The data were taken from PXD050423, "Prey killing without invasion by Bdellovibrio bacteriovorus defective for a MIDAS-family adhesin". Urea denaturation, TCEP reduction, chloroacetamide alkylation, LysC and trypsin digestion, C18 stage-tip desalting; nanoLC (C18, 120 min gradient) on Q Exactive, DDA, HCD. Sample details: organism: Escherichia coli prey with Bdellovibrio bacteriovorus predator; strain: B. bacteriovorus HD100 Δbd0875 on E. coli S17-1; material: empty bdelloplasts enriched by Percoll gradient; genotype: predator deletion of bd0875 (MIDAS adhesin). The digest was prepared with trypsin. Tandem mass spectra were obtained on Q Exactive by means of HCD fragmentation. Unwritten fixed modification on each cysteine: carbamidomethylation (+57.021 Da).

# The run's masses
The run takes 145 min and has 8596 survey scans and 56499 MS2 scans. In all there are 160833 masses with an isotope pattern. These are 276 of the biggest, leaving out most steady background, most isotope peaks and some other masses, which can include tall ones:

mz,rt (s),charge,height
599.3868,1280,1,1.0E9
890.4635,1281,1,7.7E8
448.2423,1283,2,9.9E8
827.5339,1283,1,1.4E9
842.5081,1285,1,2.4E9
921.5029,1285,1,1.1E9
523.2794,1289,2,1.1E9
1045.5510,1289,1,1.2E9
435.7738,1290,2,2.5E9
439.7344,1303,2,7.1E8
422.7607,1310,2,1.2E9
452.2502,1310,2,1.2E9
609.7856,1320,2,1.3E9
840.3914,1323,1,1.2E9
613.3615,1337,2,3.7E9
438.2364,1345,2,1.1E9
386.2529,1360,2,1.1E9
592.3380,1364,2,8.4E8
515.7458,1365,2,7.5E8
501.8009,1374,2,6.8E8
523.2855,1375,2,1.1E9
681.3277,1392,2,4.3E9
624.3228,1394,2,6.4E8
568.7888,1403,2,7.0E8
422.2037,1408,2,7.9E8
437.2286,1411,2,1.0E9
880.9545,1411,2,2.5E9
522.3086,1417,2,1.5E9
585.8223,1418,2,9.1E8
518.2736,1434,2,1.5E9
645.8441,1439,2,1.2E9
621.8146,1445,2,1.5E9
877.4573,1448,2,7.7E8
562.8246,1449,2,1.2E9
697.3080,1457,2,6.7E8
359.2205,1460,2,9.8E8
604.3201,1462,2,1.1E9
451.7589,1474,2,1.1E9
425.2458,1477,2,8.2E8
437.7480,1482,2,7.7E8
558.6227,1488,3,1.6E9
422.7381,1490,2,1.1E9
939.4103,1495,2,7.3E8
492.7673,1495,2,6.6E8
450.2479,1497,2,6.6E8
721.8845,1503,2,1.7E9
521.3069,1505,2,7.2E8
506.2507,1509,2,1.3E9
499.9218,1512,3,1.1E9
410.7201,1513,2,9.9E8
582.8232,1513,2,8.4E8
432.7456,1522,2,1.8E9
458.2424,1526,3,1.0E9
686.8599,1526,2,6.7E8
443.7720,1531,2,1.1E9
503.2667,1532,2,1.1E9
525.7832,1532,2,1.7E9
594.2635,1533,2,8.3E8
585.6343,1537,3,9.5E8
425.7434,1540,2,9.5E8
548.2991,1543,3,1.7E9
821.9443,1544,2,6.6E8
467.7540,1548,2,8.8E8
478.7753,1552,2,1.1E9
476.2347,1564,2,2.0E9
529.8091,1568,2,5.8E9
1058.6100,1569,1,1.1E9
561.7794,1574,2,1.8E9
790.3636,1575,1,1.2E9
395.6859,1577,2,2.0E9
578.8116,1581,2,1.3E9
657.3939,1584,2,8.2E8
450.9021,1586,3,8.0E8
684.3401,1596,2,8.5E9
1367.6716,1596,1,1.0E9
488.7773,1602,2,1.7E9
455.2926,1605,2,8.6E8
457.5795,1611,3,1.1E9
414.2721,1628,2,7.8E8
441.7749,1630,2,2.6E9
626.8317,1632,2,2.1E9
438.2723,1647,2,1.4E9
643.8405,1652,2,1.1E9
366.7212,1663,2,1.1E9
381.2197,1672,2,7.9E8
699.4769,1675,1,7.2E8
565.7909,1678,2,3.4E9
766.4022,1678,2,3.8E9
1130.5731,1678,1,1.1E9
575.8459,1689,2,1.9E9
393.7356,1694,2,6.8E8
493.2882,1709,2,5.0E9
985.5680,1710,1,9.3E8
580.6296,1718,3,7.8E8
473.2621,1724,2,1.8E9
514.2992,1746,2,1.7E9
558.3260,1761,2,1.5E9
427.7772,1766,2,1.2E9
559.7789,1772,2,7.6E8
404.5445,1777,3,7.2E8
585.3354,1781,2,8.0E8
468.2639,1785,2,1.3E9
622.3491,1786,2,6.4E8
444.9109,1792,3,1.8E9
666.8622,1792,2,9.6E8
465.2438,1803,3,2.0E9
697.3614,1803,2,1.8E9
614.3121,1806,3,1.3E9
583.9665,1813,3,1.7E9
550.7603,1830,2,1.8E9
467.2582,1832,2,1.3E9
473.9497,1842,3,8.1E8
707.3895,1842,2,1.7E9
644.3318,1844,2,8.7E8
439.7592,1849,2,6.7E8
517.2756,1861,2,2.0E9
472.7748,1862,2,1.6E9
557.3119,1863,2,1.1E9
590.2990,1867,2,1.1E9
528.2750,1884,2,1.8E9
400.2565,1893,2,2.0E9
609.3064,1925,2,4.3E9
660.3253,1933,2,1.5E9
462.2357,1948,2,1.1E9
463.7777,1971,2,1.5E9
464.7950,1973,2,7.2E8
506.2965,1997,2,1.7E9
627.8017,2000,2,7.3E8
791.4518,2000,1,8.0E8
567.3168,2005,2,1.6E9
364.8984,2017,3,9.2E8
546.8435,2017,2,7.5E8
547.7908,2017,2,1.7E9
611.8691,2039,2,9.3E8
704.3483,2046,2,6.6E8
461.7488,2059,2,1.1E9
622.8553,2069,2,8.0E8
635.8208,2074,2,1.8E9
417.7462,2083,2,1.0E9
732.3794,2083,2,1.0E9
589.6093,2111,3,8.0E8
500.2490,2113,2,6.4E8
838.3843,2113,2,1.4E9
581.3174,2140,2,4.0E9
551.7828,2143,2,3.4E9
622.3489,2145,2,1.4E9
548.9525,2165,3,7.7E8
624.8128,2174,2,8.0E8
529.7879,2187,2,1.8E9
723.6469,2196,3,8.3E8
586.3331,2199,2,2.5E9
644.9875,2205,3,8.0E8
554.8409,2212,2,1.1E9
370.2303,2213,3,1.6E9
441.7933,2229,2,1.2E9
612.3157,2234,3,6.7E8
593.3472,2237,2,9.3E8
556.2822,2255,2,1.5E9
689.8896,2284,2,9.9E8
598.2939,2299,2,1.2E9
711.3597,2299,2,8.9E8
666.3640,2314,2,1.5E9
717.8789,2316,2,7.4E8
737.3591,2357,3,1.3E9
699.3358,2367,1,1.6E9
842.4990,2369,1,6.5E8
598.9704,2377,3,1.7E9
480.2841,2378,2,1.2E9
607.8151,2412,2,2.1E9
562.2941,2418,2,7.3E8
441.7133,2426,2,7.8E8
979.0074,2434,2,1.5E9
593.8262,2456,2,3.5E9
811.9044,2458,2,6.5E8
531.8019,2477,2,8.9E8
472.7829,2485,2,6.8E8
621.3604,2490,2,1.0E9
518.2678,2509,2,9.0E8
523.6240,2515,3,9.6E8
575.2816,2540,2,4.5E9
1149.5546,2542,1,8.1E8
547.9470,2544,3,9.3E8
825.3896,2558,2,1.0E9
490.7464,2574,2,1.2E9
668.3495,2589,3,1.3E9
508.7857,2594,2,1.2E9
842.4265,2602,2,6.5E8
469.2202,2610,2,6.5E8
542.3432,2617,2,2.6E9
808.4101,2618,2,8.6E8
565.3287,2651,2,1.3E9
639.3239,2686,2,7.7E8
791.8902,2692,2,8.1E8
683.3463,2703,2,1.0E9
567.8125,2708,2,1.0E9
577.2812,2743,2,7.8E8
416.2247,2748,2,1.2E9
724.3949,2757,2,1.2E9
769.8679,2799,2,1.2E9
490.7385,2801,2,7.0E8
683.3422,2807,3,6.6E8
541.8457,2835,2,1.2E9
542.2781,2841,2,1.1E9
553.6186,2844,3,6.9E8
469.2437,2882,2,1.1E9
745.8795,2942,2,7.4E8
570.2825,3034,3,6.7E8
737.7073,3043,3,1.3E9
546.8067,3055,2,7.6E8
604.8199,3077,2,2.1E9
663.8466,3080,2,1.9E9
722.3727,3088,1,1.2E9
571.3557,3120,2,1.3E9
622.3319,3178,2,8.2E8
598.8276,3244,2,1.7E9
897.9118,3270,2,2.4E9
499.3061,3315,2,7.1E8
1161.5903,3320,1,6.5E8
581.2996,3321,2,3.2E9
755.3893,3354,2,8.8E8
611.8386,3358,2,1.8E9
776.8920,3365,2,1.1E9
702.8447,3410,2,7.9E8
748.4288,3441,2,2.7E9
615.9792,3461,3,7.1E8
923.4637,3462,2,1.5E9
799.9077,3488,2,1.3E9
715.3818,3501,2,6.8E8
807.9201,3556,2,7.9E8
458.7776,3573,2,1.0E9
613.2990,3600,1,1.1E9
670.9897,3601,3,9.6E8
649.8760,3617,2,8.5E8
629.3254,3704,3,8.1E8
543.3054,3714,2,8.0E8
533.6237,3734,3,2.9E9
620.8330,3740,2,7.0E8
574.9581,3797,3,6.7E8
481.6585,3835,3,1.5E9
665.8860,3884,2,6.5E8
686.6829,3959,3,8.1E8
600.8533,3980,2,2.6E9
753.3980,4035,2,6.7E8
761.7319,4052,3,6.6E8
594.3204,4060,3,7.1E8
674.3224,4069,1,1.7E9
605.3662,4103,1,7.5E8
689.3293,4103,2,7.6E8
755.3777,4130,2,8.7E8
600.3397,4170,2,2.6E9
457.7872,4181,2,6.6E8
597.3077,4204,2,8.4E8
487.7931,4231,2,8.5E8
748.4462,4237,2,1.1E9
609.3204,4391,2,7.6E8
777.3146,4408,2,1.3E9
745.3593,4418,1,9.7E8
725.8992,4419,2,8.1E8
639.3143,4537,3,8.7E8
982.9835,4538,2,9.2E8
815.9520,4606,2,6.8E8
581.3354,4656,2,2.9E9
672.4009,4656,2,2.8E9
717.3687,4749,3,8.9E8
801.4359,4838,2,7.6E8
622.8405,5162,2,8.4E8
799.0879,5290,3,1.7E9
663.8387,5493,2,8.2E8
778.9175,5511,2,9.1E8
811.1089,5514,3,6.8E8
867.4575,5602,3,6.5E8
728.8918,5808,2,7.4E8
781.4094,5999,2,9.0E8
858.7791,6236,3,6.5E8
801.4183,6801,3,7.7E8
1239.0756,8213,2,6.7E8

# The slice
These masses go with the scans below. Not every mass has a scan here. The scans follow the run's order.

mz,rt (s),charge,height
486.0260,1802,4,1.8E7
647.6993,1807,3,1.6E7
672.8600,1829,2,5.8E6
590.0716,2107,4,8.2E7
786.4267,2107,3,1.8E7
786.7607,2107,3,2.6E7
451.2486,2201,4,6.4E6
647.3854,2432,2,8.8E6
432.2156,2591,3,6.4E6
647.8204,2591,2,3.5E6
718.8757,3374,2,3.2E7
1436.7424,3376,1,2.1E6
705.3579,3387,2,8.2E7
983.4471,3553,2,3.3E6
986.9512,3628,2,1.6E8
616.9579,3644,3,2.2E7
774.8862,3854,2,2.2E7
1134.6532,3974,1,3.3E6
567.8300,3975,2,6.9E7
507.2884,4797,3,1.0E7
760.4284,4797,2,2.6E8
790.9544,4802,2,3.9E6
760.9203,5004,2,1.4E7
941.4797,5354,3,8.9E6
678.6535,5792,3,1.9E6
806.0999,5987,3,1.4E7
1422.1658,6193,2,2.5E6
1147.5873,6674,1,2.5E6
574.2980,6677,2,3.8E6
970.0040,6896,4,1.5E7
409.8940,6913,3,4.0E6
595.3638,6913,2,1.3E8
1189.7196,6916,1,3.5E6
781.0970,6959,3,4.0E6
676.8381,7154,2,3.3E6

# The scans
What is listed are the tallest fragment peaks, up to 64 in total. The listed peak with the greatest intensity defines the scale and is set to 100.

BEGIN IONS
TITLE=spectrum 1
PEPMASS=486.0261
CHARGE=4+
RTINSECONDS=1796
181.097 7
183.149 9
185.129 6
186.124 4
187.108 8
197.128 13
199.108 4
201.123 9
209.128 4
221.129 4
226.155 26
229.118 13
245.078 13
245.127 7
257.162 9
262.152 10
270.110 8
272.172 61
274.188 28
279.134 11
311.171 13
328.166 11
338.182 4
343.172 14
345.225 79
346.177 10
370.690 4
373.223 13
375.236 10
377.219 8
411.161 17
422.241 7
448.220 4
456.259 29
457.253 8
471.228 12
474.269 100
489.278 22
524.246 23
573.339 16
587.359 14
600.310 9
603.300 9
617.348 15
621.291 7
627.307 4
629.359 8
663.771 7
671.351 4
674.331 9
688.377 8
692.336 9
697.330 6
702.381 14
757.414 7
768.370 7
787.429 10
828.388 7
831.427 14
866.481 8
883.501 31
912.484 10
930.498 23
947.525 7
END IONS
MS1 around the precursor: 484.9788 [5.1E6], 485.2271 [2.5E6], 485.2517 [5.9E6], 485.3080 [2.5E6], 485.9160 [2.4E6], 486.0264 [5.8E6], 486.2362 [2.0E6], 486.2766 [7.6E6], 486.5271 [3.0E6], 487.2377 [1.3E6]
Match: KPTFIDEVKPVNVEAVR (near certain)
Peak annotations: 274.188: y2; 345.225: y3; 573.339: y5; 883.501: y8; 226.155: b2; 474.269: b4; 587.359: b5; 702.381: b6; 831.427: b7; 930.498: b8; 257.162: y2-NH3; 866.481: y8-NH3; 209.128: b2-NH3; 456.259: b4-H2O; 457.253: b4-NH3; 912.484: b8-H2O; 181.097: internal-PT-H2O; 197.128: internal-PV; 199.108: internal-PT; 201.123: internal-ID-CO; 229.118: internal-ID; 245.078: internal-DE; 311.171: internal-PVN; 328.166: internal-PTF-H2O; 346.177: internal-PTF

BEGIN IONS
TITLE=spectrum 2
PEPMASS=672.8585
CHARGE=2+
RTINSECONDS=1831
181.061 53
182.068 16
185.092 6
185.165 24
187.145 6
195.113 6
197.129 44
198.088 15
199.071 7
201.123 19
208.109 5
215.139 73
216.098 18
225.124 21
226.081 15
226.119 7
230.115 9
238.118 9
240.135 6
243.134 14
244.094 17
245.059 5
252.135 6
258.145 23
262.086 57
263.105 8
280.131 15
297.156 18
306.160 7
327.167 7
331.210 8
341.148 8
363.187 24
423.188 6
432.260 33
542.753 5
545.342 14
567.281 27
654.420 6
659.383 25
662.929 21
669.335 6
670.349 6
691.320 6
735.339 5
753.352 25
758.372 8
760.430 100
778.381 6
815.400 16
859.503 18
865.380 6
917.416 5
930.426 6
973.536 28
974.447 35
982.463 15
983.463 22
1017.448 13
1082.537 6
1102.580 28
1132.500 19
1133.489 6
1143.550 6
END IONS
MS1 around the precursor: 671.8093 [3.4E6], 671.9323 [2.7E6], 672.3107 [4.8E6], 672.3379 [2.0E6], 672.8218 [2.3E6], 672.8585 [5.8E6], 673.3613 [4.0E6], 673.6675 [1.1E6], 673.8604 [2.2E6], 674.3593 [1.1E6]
Match: EIENVTNITGVR (near certain)
Peak annotations: 331.210: y3; 432.260: y4; 545.342: y5; 659.383: y6; 760.430: y7; 859.503: y8; 973.536: y9; 1102.580: y10; 243.134: b2; 225.124: b2-H2O; 567.281: b5-H2O; 215.139: a2; 240.135: internal-TGV-H2O; 258.145: internal-TGV

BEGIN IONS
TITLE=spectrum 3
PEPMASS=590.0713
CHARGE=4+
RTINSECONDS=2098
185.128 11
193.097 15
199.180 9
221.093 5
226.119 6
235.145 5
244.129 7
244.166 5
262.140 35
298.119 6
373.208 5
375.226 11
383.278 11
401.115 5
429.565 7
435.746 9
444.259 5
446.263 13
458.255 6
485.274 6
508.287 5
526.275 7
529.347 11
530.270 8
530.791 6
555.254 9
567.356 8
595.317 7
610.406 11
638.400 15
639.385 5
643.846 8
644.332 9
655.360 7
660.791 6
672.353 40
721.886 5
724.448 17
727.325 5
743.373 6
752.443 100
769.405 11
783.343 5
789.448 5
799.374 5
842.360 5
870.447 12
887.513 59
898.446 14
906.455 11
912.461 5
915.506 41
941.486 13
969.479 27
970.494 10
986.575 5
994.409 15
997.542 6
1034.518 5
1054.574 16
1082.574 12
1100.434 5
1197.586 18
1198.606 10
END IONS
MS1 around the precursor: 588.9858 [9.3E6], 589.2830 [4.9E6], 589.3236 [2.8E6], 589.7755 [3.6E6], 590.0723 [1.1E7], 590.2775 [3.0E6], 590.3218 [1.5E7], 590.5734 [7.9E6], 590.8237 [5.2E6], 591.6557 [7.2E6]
Match: IIRPSANYVGPEDRPFVALDK (near certain)
Peak annotations: 262.140: y2; 375.226: y3; 446.263: y4; 789.448: y7; 530.791: y9(2+); 595.317: y10(2+); 643.846: y11(2+); 429.565: y11(3+); 672.353: y12(2+); 721.886: y13(2+); 383.278: b3; 567.356: b5; 638.400: b6; 752.443: b7; 915.506: b8; 458.255: b8(2+); 244.129: y2-H2O; 997.542: b9-NH3; 1054.574: b10-NH3; 199.180: a2; 610.406: a6; 724.448: a7; 887.513: a8
Probable co-eluting peptide: ALQECMQHNFSVFR, 3+, precursor 589.61. Ions: 185.128: b2; 508.287: y4; 655.360: y5; 769.405: y6; 906.455: y7; 1034.518: y8

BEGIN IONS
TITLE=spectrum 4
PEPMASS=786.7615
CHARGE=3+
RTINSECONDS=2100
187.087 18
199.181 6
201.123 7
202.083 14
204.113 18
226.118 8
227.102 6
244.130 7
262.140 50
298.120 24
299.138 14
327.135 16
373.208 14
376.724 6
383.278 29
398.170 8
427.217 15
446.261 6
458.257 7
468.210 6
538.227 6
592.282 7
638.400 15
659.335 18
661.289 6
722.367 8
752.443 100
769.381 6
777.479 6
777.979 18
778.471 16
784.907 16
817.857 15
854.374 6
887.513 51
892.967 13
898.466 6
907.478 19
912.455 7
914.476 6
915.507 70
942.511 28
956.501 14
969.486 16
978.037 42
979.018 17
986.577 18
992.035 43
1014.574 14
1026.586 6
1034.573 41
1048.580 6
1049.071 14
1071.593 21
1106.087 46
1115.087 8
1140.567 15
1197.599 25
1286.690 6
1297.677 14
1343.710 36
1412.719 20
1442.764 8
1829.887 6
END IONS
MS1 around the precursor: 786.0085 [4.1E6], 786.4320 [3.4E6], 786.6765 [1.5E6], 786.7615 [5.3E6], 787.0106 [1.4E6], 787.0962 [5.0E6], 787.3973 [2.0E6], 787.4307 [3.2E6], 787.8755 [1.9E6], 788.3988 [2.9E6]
Match: IIRPSANYVGPEDRPFVALDK via the M+1 peak (near certain)
Peak annotations: 262.140: y2; 446.261: y4; 1286.690: y11; 1343.710: y12; 1442.764: y13; 383.278: b3; 638.400: b6; 752.443: b7; 376.724: b7(2+); 915.507: b8; 458.257: b8(2+); 1014.574: b9; 1071.593: b10; 1297.677: b12; 1412.719: b13; 784.907: b14(2+); 956.501: b17(2+); 992.035: b18(2+); 1048.580: b19(2+); 1106.087: b20(2+); 244.130: y2-H2O; 898.466: b8-NH3; 199.181: a2; 887.513: a8; 986.577: a9; 227.102: internal-PE

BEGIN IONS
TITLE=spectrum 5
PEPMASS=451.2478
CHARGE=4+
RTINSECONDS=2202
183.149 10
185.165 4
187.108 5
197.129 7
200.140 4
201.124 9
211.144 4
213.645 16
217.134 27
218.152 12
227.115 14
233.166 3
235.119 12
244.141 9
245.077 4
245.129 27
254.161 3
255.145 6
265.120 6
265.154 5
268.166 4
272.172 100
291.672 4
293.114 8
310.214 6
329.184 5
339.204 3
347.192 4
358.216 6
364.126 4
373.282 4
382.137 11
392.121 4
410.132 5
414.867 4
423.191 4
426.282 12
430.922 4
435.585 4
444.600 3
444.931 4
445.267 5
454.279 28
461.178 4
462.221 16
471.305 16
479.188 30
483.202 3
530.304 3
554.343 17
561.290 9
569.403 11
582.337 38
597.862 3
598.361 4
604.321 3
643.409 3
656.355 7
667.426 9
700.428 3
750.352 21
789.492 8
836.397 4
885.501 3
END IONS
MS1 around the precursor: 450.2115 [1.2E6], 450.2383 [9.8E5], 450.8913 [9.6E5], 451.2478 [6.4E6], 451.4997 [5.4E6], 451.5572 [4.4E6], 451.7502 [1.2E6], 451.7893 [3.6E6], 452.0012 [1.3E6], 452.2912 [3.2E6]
Match: SRPIQLPFIPHEDPR (likely)
Peak annotations: 272.172: y2; 750.352: y6; 244.141: b2; 454.279: b4; 582.337: b5; 291.672: b5(2+); 254.161: y2-H2O; 255.145: y2-NH3; 227.115: b2-NH3; 426.282: a4; 554.343: a5; 339.204: internal-PIQ; 358.216: internal-LPF; 364.126: internal-HED-H2O; 382.137: internal-HED; 479.188: internal-PHED

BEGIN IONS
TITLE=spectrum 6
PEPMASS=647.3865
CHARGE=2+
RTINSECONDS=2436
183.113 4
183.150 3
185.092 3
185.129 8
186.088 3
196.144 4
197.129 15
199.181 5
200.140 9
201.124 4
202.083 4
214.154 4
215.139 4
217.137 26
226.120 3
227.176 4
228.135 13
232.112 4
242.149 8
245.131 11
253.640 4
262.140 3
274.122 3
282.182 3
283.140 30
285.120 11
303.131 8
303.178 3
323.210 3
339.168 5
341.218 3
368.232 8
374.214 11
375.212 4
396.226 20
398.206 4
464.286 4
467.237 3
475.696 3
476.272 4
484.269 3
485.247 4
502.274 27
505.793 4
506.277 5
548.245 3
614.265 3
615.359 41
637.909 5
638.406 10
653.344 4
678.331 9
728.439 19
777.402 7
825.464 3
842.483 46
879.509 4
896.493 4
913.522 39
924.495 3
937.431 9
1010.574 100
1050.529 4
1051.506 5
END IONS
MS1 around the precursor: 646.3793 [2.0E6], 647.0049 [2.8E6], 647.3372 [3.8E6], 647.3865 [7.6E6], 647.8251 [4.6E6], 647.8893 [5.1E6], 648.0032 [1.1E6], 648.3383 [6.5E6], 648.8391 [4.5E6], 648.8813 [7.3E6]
Match: AVLPANLIQAQR (near certain)
Peak annotations: 303.178: y2; 374.214: y3; 502.274: y4; 615.359: y5; 728.439: y6; 842.483: y7; 913.522: y8; 1010.574: y9; 505.793: y9(2+); 485.247: y4-NH3; 825.464: y7-NH3; 896.493: y8-NH3; 186.088: internal-AN; 199.181: internal-LI-CO; 200.140: internal-NL-CO; 214.154: internal-IQ-CO; 227.176: internal-LI; 228.135: internal-NL; 242.149: internal-IQ; 282.182: internal-LPA; 283.140: internal-PAN; 341.218: internal-NLI; 396.226: internal-LPAN

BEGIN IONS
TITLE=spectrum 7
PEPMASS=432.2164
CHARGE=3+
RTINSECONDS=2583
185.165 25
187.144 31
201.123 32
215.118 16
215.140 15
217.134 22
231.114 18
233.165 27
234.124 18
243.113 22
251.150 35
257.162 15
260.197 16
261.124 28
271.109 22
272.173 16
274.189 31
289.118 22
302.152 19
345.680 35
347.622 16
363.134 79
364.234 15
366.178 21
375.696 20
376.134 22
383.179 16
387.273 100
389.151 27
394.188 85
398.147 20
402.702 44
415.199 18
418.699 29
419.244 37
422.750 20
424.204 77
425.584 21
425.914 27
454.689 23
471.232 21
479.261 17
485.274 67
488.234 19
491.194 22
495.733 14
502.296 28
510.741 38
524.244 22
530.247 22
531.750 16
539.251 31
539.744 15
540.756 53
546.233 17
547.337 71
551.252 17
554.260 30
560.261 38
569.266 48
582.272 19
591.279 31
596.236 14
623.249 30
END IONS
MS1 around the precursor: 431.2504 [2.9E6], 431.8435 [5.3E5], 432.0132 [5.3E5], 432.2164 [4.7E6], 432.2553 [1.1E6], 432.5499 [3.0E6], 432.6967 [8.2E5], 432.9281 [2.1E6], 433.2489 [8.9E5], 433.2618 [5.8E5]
Match: LTSENPIDLVR plus a calcium ion in place of two protons (+37.947 Da), site not determined (very likely)
Peak annotations: 274.189: y2; 387.273: y3; 502.296: y4; 540.756: y9(2+); 591.279: y10(2+); 215.140: b2; 257.162: y2-NH3; 485.274: y4-NH3; 488.234: y8-H2O(2+); 531.750: y9-H2O(2+); 582.272: y10-H2O(2+); 187.144: a2

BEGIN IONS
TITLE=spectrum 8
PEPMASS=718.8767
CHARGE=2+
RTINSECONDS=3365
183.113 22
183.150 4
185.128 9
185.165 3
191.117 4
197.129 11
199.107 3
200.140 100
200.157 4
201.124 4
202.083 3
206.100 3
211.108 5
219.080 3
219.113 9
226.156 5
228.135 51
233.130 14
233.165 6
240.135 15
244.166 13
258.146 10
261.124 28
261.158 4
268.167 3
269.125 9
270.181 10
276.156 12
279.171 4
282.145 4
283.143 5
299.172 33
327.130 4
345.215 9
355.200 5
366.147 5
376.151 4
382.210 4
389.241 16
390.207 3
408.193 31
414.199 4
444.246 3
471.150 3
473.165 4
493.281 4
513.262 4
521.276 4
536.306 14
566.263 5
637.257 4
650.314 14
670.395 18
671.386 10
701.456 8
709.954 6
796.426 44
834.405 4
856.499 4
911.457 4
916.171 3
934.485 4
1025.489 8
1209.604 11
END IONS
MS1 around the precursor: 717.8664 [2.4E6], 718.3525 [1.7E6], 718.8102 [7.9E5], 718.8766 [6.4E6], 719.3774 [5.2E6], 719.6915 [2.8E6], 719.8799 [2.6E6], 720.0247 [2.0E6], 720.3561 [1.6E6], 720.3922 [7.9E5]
Match: NIALNDPYFIEK (near certain)
Peak annotations: 276.156: y2; 389.241: y3; 536.306: y4; 796.426: y6; 911.457: y7; 1025.489: y8; 1209.604: y10; 228.135: b2; 299.172: b3; 258.146: y2-H2O; 390.207: y6-NH3(2+); 211.108: b2-NH3; 282.145: b3-NH3; 200.140: a2; 185.128: internal-IA; 233.130: internal-PY-CO; 233.165: internal-FI-CO; 261.124: internal-PY; 261.158: internal-FI; 327.130: internal-NDP; 376.151: internal-DPY; 408.193: internal-PYF; 414.199: internal-ALND; 521.276: internal-PYFI

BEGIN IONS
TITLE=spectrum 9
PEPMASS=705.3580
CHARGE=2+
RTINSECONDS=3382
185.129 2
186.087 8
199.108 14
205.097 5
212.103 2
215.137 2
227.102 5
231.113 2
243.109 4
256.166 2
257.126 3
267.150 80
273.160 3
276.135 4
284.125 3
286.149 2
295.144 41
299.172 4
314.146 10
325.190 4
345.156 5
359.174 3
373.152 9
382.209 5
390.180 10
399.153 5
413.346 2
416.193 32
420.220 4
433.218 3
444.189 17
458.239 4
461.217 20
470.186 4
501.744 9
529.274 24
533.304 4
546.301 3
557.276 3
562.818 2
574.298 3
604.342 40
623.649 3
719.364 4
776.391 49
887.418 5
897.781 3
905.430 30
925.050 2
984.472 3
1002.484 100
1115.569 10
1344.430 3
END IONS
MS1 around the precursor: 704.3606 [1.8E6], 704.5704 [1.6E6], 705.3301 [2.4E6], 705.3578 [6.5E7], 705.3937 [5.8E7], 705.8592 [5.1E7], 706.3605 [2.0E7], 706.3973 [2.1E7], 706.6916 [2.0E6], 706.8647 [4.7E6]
Match: FFLPEGDAISASR (near certain)
Peak annotations: 420.220: y4; 533.304: y5; 604.342: y6; 719.364: y7; 776.391: y8; 905.430: y9; 1002.484: y10; 501.744: y10(2+); 1115.569: y11; 295.144: b2; 887.418: y9-H2O; 984.472: y10-H2O; 267.150: a2; 185.129: internal-AI; 199.108: internal-PE-CO; 227.102: internal-PE; 284.125: internal-PEG; 399.153: internal-PEGD; 470.186: internal-PEGDA

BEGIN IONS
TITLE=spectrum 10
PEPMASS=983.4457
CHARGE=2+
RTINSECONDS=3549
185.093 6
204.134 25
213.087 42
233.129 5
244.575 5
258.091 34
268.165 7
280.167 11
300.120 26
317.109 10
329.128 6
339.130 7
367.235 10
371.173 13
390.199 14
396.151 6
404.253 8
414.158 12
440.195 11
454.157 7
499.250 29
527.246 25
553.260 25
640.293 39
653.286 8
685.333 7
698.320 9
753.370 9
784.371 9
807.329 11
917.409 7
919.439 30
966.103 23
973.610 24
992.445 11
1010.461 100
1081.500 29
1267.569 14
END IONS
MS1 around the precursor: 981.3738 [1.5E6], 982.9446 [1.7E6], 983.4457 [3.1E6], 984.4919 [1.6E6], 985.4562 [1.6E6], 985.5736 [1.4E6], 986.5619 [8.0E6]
Match: GNPDSGGIWAPCLSYADGK via the M+1 peak (very likely)
Peak annotations: 204.134: y2; 390.199: y4; 553.260: y5; 640.293: y6; 753.370: y7; 1010.461: y9; 1081.500: y10; 1267.569: y11; 992.445: y9-H2O; 454.157: b5-NH3; 185.093: internal-PD-CO; 213.087: internal-PD; 258.091: internal-PC; 300.120: internal-PDS; 317.109: internal-DSGG; 329.128: internal-APC; 371.173: internal-PCL; 527.246: internal-PDSGGI

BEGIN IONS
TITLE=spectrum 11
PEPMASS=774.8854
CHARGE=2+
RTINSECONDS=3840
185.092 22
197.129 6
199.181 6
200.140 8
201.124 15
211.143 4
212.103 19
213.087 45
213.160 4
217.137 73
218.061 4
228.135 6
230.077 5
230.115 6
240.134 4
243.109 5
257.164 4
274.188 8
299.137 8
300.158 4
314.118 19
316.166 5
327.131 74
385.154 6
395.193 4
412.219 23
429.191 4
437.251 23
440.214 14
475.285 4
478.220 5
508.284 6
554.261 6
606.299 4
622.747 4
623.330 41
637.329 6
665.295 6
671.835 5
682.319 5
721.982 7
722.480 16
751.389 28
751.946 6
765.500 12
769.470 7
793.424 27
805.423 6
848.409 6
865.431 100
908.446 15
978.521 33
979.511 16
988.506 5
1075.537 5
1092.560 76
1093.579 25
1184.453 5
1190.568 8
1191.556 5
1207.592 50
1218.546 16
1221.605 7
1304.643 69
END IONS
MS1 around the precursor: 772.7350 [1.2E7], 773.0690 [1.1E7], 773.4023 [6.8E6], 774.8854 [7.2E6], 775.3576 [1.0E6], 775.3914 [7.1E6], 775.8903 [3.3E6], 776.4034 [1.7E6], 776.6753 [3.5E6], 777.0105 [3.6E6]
Match: MLPDNINQWYVR (near certain)
Peak annotations: 274.188: y2; 437.251: y3; 623.330: y4; 751.389: y5; 865.431: y6; 978.521: y7; 1092.560: y8; 1207.592: y9; 1304.643: y10; 257.164: y2-NH3; 606.299: y4-NH3; 848.409: y6-NH3; 1075.537: y8-NH3; 1190.568: y9-NH3; 217.137: a2; 185.092: internal-PD-CO; 200.140: internal-NI-CO; 211.143: internal-LP; 213.087: internal-PD; 228.135: internal-NI; 230.077: internal-DN; 243.109: internal-NQ; 327.131: internal-PDN; 429.191: internal-NQW; 440.214: internal-LPDN; 554.261: internal-PDNIN; 682.319: internal-PDNINQ
Probable co-eluting peptide: GATVELADGVEGYLR, 2+, precursor 775.40. Ions: 230.115: b3; 637.329: y5; 793.424: y7; 908.446: y8; 1221.605: y11

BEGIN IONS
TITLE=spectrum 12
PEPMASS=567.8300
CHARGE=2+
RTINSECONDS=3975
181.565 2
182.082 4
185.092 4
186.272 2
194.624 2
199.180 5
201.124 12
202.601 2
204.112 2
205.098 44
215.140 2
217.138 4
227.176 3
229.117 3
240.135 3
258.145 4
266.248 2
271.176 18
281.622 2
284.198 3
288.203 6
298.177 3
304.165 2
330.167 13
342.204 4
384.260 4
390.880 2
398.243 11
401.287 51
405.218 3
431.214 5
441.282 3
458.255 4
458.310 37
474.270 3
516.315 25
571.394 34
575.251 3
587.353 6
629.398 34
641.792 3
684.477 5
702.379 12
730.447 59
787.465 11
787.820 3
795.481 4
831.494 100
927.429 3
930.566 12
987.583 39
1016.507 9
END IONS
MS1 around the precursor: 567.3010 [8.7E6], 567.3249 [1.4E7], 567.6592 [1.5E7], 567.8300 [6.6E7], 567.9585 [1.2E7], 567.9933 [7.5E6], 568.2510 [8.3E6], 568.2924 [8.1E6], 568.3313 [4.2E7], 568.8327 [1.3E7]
Match: FGVTTLDIIR (near certain)
Peak annotations: 288.203: y2; 401.287: y3; 516.315: y4; 629.398: y5; 730.447: y6; 831.494: y7; 930.566: y8; 987.583: y9; 205.098: b2; 304.165: b3; 405.218: b4; 271.176: y2-NH3; 384.260: y3-NH3; 199.180: internal-II-CO; 201.124: internal-VT; 215.140: internal-TL; 227.176: internal-II; 229.117: internal-LD; 240.135: internal-GVT-H2O; 258.145: internal-GVT; 330.167: internal-TLD; 342.204: internal-LDI; 431.214: internal-TTLD

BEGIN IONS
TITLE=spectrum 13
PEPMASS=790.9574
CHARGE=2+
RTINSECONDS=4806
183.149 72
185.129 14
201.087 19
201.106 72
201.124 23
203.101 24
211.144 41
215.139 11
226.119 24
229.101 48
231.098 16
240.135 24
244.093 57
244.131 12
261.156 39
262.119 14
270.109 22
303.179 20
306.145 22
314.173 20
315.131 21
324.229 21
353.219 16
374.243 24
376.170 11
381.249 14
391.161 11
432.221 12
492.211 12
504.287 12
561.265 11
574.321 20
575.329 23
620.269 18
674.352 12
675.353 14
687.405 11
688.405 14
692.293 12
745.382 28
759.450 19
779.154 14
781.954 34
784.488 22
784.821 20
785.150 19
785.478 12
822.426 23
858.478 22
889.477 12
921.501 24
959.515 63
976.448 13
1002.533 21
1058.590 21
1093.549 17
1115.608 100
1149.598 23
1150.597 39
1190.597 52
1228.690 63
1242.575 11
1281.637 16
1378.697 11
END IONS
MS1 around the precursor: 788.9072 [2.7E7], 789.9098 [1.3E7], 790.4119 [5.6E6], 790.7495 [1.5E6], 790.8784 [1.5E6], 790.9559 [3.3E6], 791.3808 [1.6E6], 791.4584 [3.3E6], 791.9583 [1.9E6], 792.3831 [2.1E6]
Match: AAPILGVTLALEEQR (near certain)
Peak annotations: 303.179: y2; 432.221: y3; 561.265: y4; 674.352: y5; 745.382: y6; 858.478: y7; 959.515: y8; 1058.590: y9; 1115.608: y10; 1228.690: y11; 240.135: b3; 353.219: b4; 781.954: p-H2O(2+); 314.173: internal-ALE; 324.229: internal-PIL; 381.249: internal-PILG

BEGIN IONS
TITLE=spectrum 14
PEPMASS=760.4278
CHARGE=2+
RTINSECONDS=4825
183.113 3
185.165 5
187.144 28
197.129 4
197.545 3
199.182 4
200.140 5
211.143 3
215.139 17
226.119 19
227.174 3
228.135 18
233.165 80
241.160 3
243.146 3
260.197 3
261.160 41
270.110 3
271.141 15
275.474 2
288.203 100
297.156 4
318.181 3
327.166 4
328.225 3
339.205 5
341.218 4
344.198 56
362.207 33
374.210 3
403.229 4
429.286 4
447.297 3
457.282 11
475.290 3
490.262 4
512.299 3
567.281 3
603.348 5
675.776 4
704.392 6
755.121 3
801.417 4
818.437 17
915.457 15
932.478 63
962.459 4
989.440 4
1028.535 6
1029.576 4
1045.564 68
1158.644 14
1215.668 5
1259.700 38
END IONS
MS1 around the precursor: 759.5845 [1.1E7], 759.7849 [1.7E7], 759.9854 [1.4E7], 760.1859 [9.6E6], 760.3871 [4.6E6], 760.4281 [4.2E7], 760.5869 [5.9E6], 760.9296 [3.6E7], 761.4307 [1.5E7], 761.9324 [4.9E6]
Match: FITIINNTLSDIR (near certain)
Peak annotations: 288.203: y2; 403.229: y3; 490.262: y4; 603.348: y5; 704.392: y6; 818.437: y7; 932.478: y8; 1045.564: y9; 1158.644: y10; 1259.700: y11; 261.160: b2; 362.207: b3; 475.290: b4; 801.417: y7-NH3; 915.457: y8-NH3; 1028.535: y9-NH3; 243.146: b2-H2O; 344.198: b3-H2O; 457.282: b4-H2O; 233.165: a2; 447.297: a4; 187.144: internal-IT-CO; 197.129: internal-IT-H2O; 199.182: internal-II-CO; 200.140: internal-IN-CO; 215.139: internal-IT; 227.174: internal-II; 228.135: internal-IN; 328.225: internal-ITI; 341.218: internal-IIN

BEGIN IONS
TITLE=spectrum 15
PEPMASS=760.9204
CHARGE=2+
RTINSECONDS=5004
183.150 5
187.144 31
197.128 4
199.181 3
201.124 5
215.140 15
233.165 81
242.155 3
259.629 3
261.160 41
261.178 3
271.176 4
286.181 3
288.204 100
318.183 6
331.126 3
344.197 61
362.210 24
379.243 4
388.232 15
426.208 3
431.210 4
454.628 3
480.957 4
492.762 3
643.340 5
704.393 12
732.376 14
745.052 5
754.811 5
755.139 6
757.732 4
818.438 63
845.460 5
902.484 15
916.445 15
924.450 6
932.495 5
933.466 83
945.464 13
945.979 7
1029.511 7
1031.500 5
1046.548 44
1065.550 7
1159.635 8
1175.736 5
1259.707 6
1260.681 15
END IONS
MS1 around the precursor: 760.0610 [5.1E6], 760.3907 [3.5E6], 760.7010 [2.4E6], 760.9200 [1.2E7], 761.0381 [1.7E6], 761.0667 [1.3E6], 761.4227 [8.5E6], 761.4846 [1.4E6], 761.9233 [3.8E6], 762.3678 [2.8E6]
Against scan 14, the neutral mass is about 0.99 Da heavier. Recurring here: that scan's b2, b3, y2, y6 and y7. Moved by the same mass: that scan's y8 to 933.466, y9 to 1046.548, y10 to 1159.635, y11 to 1260.681.
Match: FITIIN(deam)NTLSDIR (near certain)
Peak annotations: 288.204: y2; 704.393: y6; 818.438: y7; 933.466: y8; 1046.548: y9; 1159.635: y10; 1260.681: y11; 261.160: b2; 362.210: b3; 271.176: y2-NH3; 916.445: y8-NH3; 344.197: b3-H2O; 233.165: a2; 187.144: internal-IT-CO; 197.128: internal-IT-H2O; 201.124: internal-LS; 215.140: internal-IT; 331.126: internal-N(deam)NT

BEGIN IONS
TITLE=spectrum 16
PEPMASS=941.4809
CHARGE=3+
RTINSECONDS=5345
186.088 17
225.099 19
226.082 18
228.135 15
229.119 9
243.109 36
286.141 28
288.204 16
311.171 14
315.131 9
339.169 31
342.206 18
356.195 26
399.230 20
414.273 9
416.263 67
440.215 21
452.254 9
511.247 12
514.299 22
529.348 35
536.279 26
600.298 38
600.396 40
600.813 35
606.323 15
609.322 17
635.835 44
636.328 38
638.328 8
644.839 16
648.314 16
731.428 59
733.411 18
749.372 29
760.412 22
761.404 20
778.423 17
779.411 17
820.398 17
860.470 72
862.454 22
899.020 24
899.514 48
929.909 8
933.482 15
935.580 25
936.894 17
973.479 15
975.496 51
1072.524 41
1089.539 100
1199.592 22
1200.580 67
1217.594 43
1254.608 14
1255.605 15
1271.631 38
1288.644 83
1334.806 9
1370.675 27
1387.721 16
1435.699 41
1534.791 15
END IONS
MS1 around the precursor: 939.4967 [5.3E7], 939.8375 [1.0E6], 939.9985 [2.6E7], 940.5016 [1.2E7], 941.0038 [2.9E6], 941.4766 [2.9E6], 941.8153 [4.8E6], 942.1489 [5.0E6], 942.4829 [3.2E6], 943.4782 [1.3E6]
Match: QNLLTAHPDVQAVFAQNDEMALGALR (near certain)
Peak annotations: 288.204: y2; 416.263: y4; 529.348: y5; 731.428: y7; 860.470: y8; 975.496: y9; 1089.539: y10; 1217.594: y11; 1435.699: y13; 243.109: b2; 356.195: b3; 778.423: b7; 609.322: b11(2+); 644.839: b12(2+); 1387.721: b13; 1534.791: b14; 399.230: y4-NH3; 1199.592: y11-H2O; 600.298: y11-H2O(2+); 225.099: b2-H2O; 226.082: b2-NH3; 339.169: b3-NH3; 452.254: b4-NH3; 760.412: b7-H2O; 761.404: b7-NH3; 973.479: b9-NH3; 536.279: b10-H2O(2+); 600.813: b11-NH3(2+); 1271.631: b12-NH3; 635.835: b12-H2O(2+); 636.328: b12-NH3(2+); 228.135: internal-NL; 440.215: internal-PDVQ

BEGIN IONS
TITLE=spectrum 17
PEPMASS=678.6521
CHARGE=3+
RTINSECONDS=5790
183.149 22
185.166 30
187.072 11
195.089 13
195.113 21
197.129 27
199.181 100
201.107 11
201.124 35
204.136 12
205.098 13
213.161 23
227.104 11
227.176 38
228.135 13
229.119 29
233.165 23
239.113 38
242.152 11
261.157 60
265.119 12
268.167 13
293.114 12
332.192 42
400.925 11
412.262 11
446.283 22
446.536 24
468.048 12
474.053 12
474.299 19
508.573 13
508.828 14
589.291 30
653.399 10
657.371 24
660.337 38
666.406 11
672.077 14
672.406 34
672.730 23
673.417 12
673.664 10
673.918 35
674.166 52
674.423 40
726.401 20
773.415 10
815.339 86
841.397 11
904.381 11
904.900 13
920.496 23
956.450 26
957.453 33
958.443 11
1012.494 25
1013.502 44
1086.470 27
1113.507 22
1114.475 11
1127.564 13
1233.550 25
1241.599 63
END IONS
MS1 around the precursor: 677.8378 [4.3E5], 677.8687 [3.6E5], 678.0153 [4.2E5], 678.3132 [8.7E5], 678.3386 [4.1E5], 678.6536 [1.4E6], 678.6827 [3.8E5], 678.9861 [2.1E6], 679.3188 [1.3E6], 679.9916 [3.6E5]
Match: no reliable match

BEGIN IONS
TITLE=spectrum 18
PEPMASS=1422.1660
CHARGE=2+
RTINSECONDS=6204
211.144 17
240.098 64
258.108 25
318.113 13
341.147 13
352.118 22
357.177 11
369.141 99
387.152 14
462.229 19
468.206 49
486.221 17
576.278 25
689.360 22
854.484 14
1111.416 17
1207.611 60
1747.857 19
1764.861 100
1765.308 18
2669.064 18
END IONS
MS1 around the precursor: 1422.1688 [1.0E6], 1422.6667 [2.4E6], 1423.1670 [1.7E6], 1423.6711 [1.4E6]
Match: EQEVYMGEIPLMTDNGTFVINGTER (very likely)
Peak annotations: 462.229: y4; 576.278: y5; 689.360: y6; 1207.611: y11; 1764.861: y16; 258.108: b2; 387.152: b3; 486.221: b4; 240.098: b2-H2O; 369.141: b3-H2O; 468.206: b4-H2O; 211.144: internal-IP; 318.113: internal-MGE; 357.177: internal-QEV

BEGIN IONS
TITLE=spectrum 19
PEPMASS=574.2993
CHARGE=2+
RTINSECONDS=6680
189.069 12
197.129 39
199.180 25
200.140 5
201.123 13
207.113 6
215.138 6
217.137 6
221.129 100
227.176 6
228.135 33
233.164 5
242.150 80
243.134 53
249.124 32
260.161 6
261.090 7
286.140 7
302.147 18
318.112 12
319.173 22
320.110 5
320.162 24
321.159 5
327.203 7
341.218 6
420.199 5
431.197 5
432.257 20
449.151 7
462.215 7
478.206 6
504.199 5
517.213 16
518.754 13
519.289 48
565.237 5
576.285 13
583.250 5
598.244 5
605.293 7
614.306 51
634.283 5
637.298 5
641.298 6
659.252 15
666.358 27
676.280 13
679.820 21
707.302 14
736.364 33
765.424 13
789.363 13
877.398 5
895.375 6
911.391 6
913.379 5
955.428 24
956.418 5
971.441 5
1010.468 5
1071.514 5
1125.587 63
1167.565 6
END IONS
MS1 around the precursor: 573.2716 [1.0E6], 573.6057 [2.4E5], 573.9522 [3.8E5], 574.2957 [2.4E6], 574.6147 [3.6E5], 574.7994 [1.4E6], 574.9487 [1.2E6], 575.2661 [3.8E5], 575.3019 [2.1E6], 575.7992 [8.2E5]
Match: MGMELNLVQL (very likely)
Peak annotations: 260.161: y2; 189.069: b2; 320.110: b3; 449.151: b4; 676.280: b6; 789.363: b7; 242.150: y2-H2O; 243.134: y2-NH3; 341.218: y3-H2O; 659.252: b6-NH3

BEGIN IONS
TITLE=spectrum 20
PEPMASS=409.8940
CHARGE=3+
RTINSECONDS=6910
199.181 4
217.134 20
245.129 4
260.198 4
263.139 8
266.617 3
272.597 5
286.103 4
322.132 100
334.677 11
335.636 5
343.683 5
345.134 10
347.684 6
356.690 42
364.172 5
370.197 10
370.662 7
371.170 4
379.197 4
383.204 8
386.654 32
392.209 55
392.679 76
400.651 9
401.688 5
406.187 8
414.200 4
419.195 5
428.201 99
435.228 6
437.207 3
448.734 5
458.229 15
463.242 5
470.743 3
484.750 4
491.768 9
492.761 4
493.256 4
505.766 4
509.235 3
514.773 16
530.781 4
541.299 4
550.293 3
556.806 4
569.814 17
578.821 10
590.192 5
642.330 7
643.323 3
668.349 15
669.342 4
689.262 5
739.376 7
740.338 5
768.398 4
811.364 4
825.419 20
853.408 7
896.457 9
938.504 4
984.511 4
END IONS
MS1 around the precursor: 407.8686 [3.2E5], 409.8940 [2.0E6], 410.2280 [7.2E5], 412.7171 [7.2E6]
Match: no peptide assigned

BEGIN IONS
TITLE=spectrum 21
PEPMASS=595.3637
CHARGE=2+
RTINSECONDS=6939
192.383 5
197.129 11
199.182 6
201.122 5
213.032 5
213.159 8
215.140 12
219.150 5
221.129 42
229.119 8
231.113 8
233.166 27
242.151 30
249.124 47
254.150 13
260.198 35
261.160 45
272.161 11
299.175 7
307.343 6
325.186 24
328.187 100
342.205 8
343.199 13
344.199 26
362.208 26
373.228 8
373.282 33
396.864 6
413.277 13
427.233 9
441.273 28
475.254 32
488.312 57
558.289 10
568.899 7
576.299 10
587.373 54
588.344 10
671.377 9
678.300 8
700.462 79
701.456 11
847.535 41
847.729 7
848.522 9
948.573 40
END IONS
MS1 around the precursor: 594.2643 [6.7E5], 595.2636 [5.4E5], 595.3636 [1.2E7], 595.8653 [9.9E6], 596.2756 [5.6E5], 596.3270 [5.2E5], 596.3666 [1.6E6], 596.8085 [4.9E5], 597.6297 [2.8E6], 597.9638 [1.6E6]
Match: AGLTFLVDLIK (near certain)
Peak annotations: 260.198: y2; 373.282: y3; 488.312: y4; 587.373: y5; 700.462: y6; 847.535: y7; 948.573: y8; 242.151: b3; 343.199: b4; 325.186: b4-H2O; 197.129: internal-LT-H2O; 201.122: internal-DL-CO; 213.159: internal-LV; 215.140: internal-LT; 221.129: internal-TF-CO; 229.119: internal-DL; 231.113: internal-TF-H2O; 233.166: internal-FL-CO; 249.124: internal-TF; 254.150: internal-GLT-H2O; 261.160: internal-FL; 272.161: internal-GLT; 328.187: internal-LVD; 342.205: internal-DLI; 344.199: internal-LTF-H2O; 362.208: internal-LTF; 441.273: internal-LVDL; 475.254: internal-FLVD

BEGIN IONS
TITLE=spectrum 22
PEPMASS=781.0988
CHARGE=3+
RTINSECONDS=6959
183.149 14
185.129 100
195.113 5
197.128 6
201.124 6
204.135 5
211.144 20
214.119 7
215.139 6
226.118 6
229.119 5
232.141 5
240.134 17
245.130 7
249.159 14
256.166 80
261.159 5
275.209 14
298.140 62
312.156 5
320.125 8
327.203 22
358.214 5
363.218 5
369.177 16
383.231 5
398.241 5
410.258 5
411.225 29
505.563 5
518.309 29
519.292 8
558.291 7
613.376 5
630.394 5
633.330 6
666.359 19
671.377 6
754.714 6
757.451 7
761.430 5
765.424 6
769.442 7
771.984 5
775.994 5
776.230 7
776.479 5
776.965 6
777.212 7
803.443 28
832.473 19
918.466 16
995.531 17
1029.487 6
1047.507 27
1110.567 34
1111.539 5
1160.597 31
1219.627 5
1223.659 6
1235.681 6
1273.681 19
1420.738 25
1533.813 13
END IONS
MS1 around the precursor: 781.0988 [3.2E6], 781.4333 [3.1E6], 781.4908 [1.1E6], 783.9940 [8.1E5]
Match: LAAIAAPAEIFLLEDGIDGWKK (near certain)
Peak annotations: 275.209: y2; 518.309: y4; 633.330: y5; 803.443: y7; 918.466: y8; 1047.507: y9; 1160.597: y10; 1273.681: y11; 1420.738: y12; 185.129: b2; 256.166: b3; 201.124: internal-ID-CO; 229.119: internal-ID; 240.134: internal-AAP; 261.159: internal-IF; 298.140: internal-PAE; 327.203: internal-AAIA; 369.177: internal-APAE; 411.225: internal-PAEI; 558.291: internal-PAEIF; 671.377: internal-PAEIFL
Probable co-eluting peptide: SSYLDYAMSVIVGR, 2+, precursor 780.89. Ions: 232.141: y2; 630.394: y6; 761.430: y7; 832.473: y8; 995.531: y9; 1110.567: y10

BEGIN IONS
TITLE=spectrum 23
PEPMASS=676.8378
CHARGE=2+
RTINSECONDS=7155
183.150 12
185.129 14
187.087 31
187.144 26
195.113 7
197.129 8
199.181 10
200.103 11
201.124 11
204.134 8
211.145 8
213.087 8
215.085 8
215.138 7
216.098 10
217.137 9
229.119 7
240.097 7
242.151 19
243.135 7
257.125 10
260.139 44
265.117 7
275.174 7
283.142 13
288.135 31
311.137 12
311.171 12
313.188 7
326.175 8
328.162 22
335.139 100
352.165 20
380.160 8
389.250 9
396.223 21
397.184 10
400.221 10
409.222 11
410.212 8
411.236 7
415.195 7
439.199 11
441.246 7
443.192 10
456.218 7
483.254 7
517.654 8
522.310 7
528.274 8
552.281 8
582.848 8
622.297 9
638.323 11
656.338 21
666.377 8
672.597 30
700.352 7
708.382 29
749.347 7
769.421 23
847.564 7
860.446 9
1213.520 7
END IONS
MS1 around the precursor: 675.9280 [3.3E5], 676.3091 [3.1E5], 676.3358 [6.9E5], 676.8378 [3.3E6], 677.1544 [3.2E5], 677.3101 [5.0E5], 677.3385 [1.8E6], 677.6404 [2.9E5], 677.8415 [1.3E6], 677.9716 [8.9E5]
Match: LSQAGAQLMTWF (very likely)
Peak annotations: 352.165: y2; 201.124: b2; 400.221: b4; 528.274: b6; 656.338: b7; 769.421: b8; 311.171: b3-H2O; 638.323: b7-H2O

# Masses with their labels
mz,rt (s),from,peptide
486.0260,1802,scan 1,KPTFIDEVKPVNVEAVR
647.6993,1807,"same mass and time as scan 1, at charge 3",KPTFIDEVKPVNVEAVR
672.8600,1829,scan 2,EIENVTNITGVR
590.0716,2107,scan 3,IIRPSANYVGPEDRPFVALDK
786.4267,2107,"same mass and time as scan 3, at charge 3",IIRPSANYVGPEDRPFVALDK
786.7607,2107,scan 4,IIRPSANYVGPEDRPFVALDK via the M+1 peak
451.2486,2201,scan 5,SRPIQLPFIPHEDPR (uncertain)
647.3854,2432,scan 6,AVLPANLIQAQR
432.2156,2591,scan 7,LTSENPIDLVR + a calcium ion in place of two protons (+37.947 Da) (site open)
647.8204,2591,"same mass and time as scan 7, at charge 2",LTSENPIDLVR with a calcium ion in place of two protons (+37.947 Da) (unlocalised)
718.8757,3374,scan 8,NIALNDPYFIEK
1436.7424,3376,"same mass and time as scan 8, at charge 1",NIALNDPYFIEK
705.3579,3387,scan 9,FFLPEGDAISASR
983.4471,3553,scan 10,GNPDSGGIWAPCLSYADGK via the M+1 peak
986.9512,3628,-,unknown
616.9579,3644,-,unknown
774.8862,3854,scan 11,MLPDNINQWYVR
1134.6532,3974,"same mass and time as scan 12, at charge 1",FGVTTLDIIR
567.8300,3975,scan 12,FGVTTLDIIR
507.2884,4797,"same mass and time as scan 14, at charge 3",FITIINNTLSDIR
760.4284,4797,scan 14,FITIINNTLSDIR
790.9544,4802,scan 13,AAPILGVTLALEEQR
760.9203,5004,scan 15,FITIIN(deam)NTLSDIR
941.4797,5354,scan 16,QNLLTAHPDVQAVFAQNDEMALGALR
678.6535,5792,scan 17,unknown
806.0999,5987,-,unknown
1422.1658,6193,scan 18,EQEVYMGEIPLMTDNGTFVINGTER
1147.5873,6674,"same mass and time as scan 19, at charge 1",MGMELNLVQL
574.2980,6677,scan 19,MGMELNLVQL
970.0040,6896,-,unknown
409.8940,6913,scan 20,unknown
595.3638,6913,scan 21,AGLTFLVDLIK
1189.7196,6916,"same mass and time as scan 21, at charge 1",AGLTFLVDLIK
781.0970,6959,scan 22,LAAIAAPAEIFLLEDGIDGWKK
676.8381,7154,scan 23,LSQAGAQLMTWF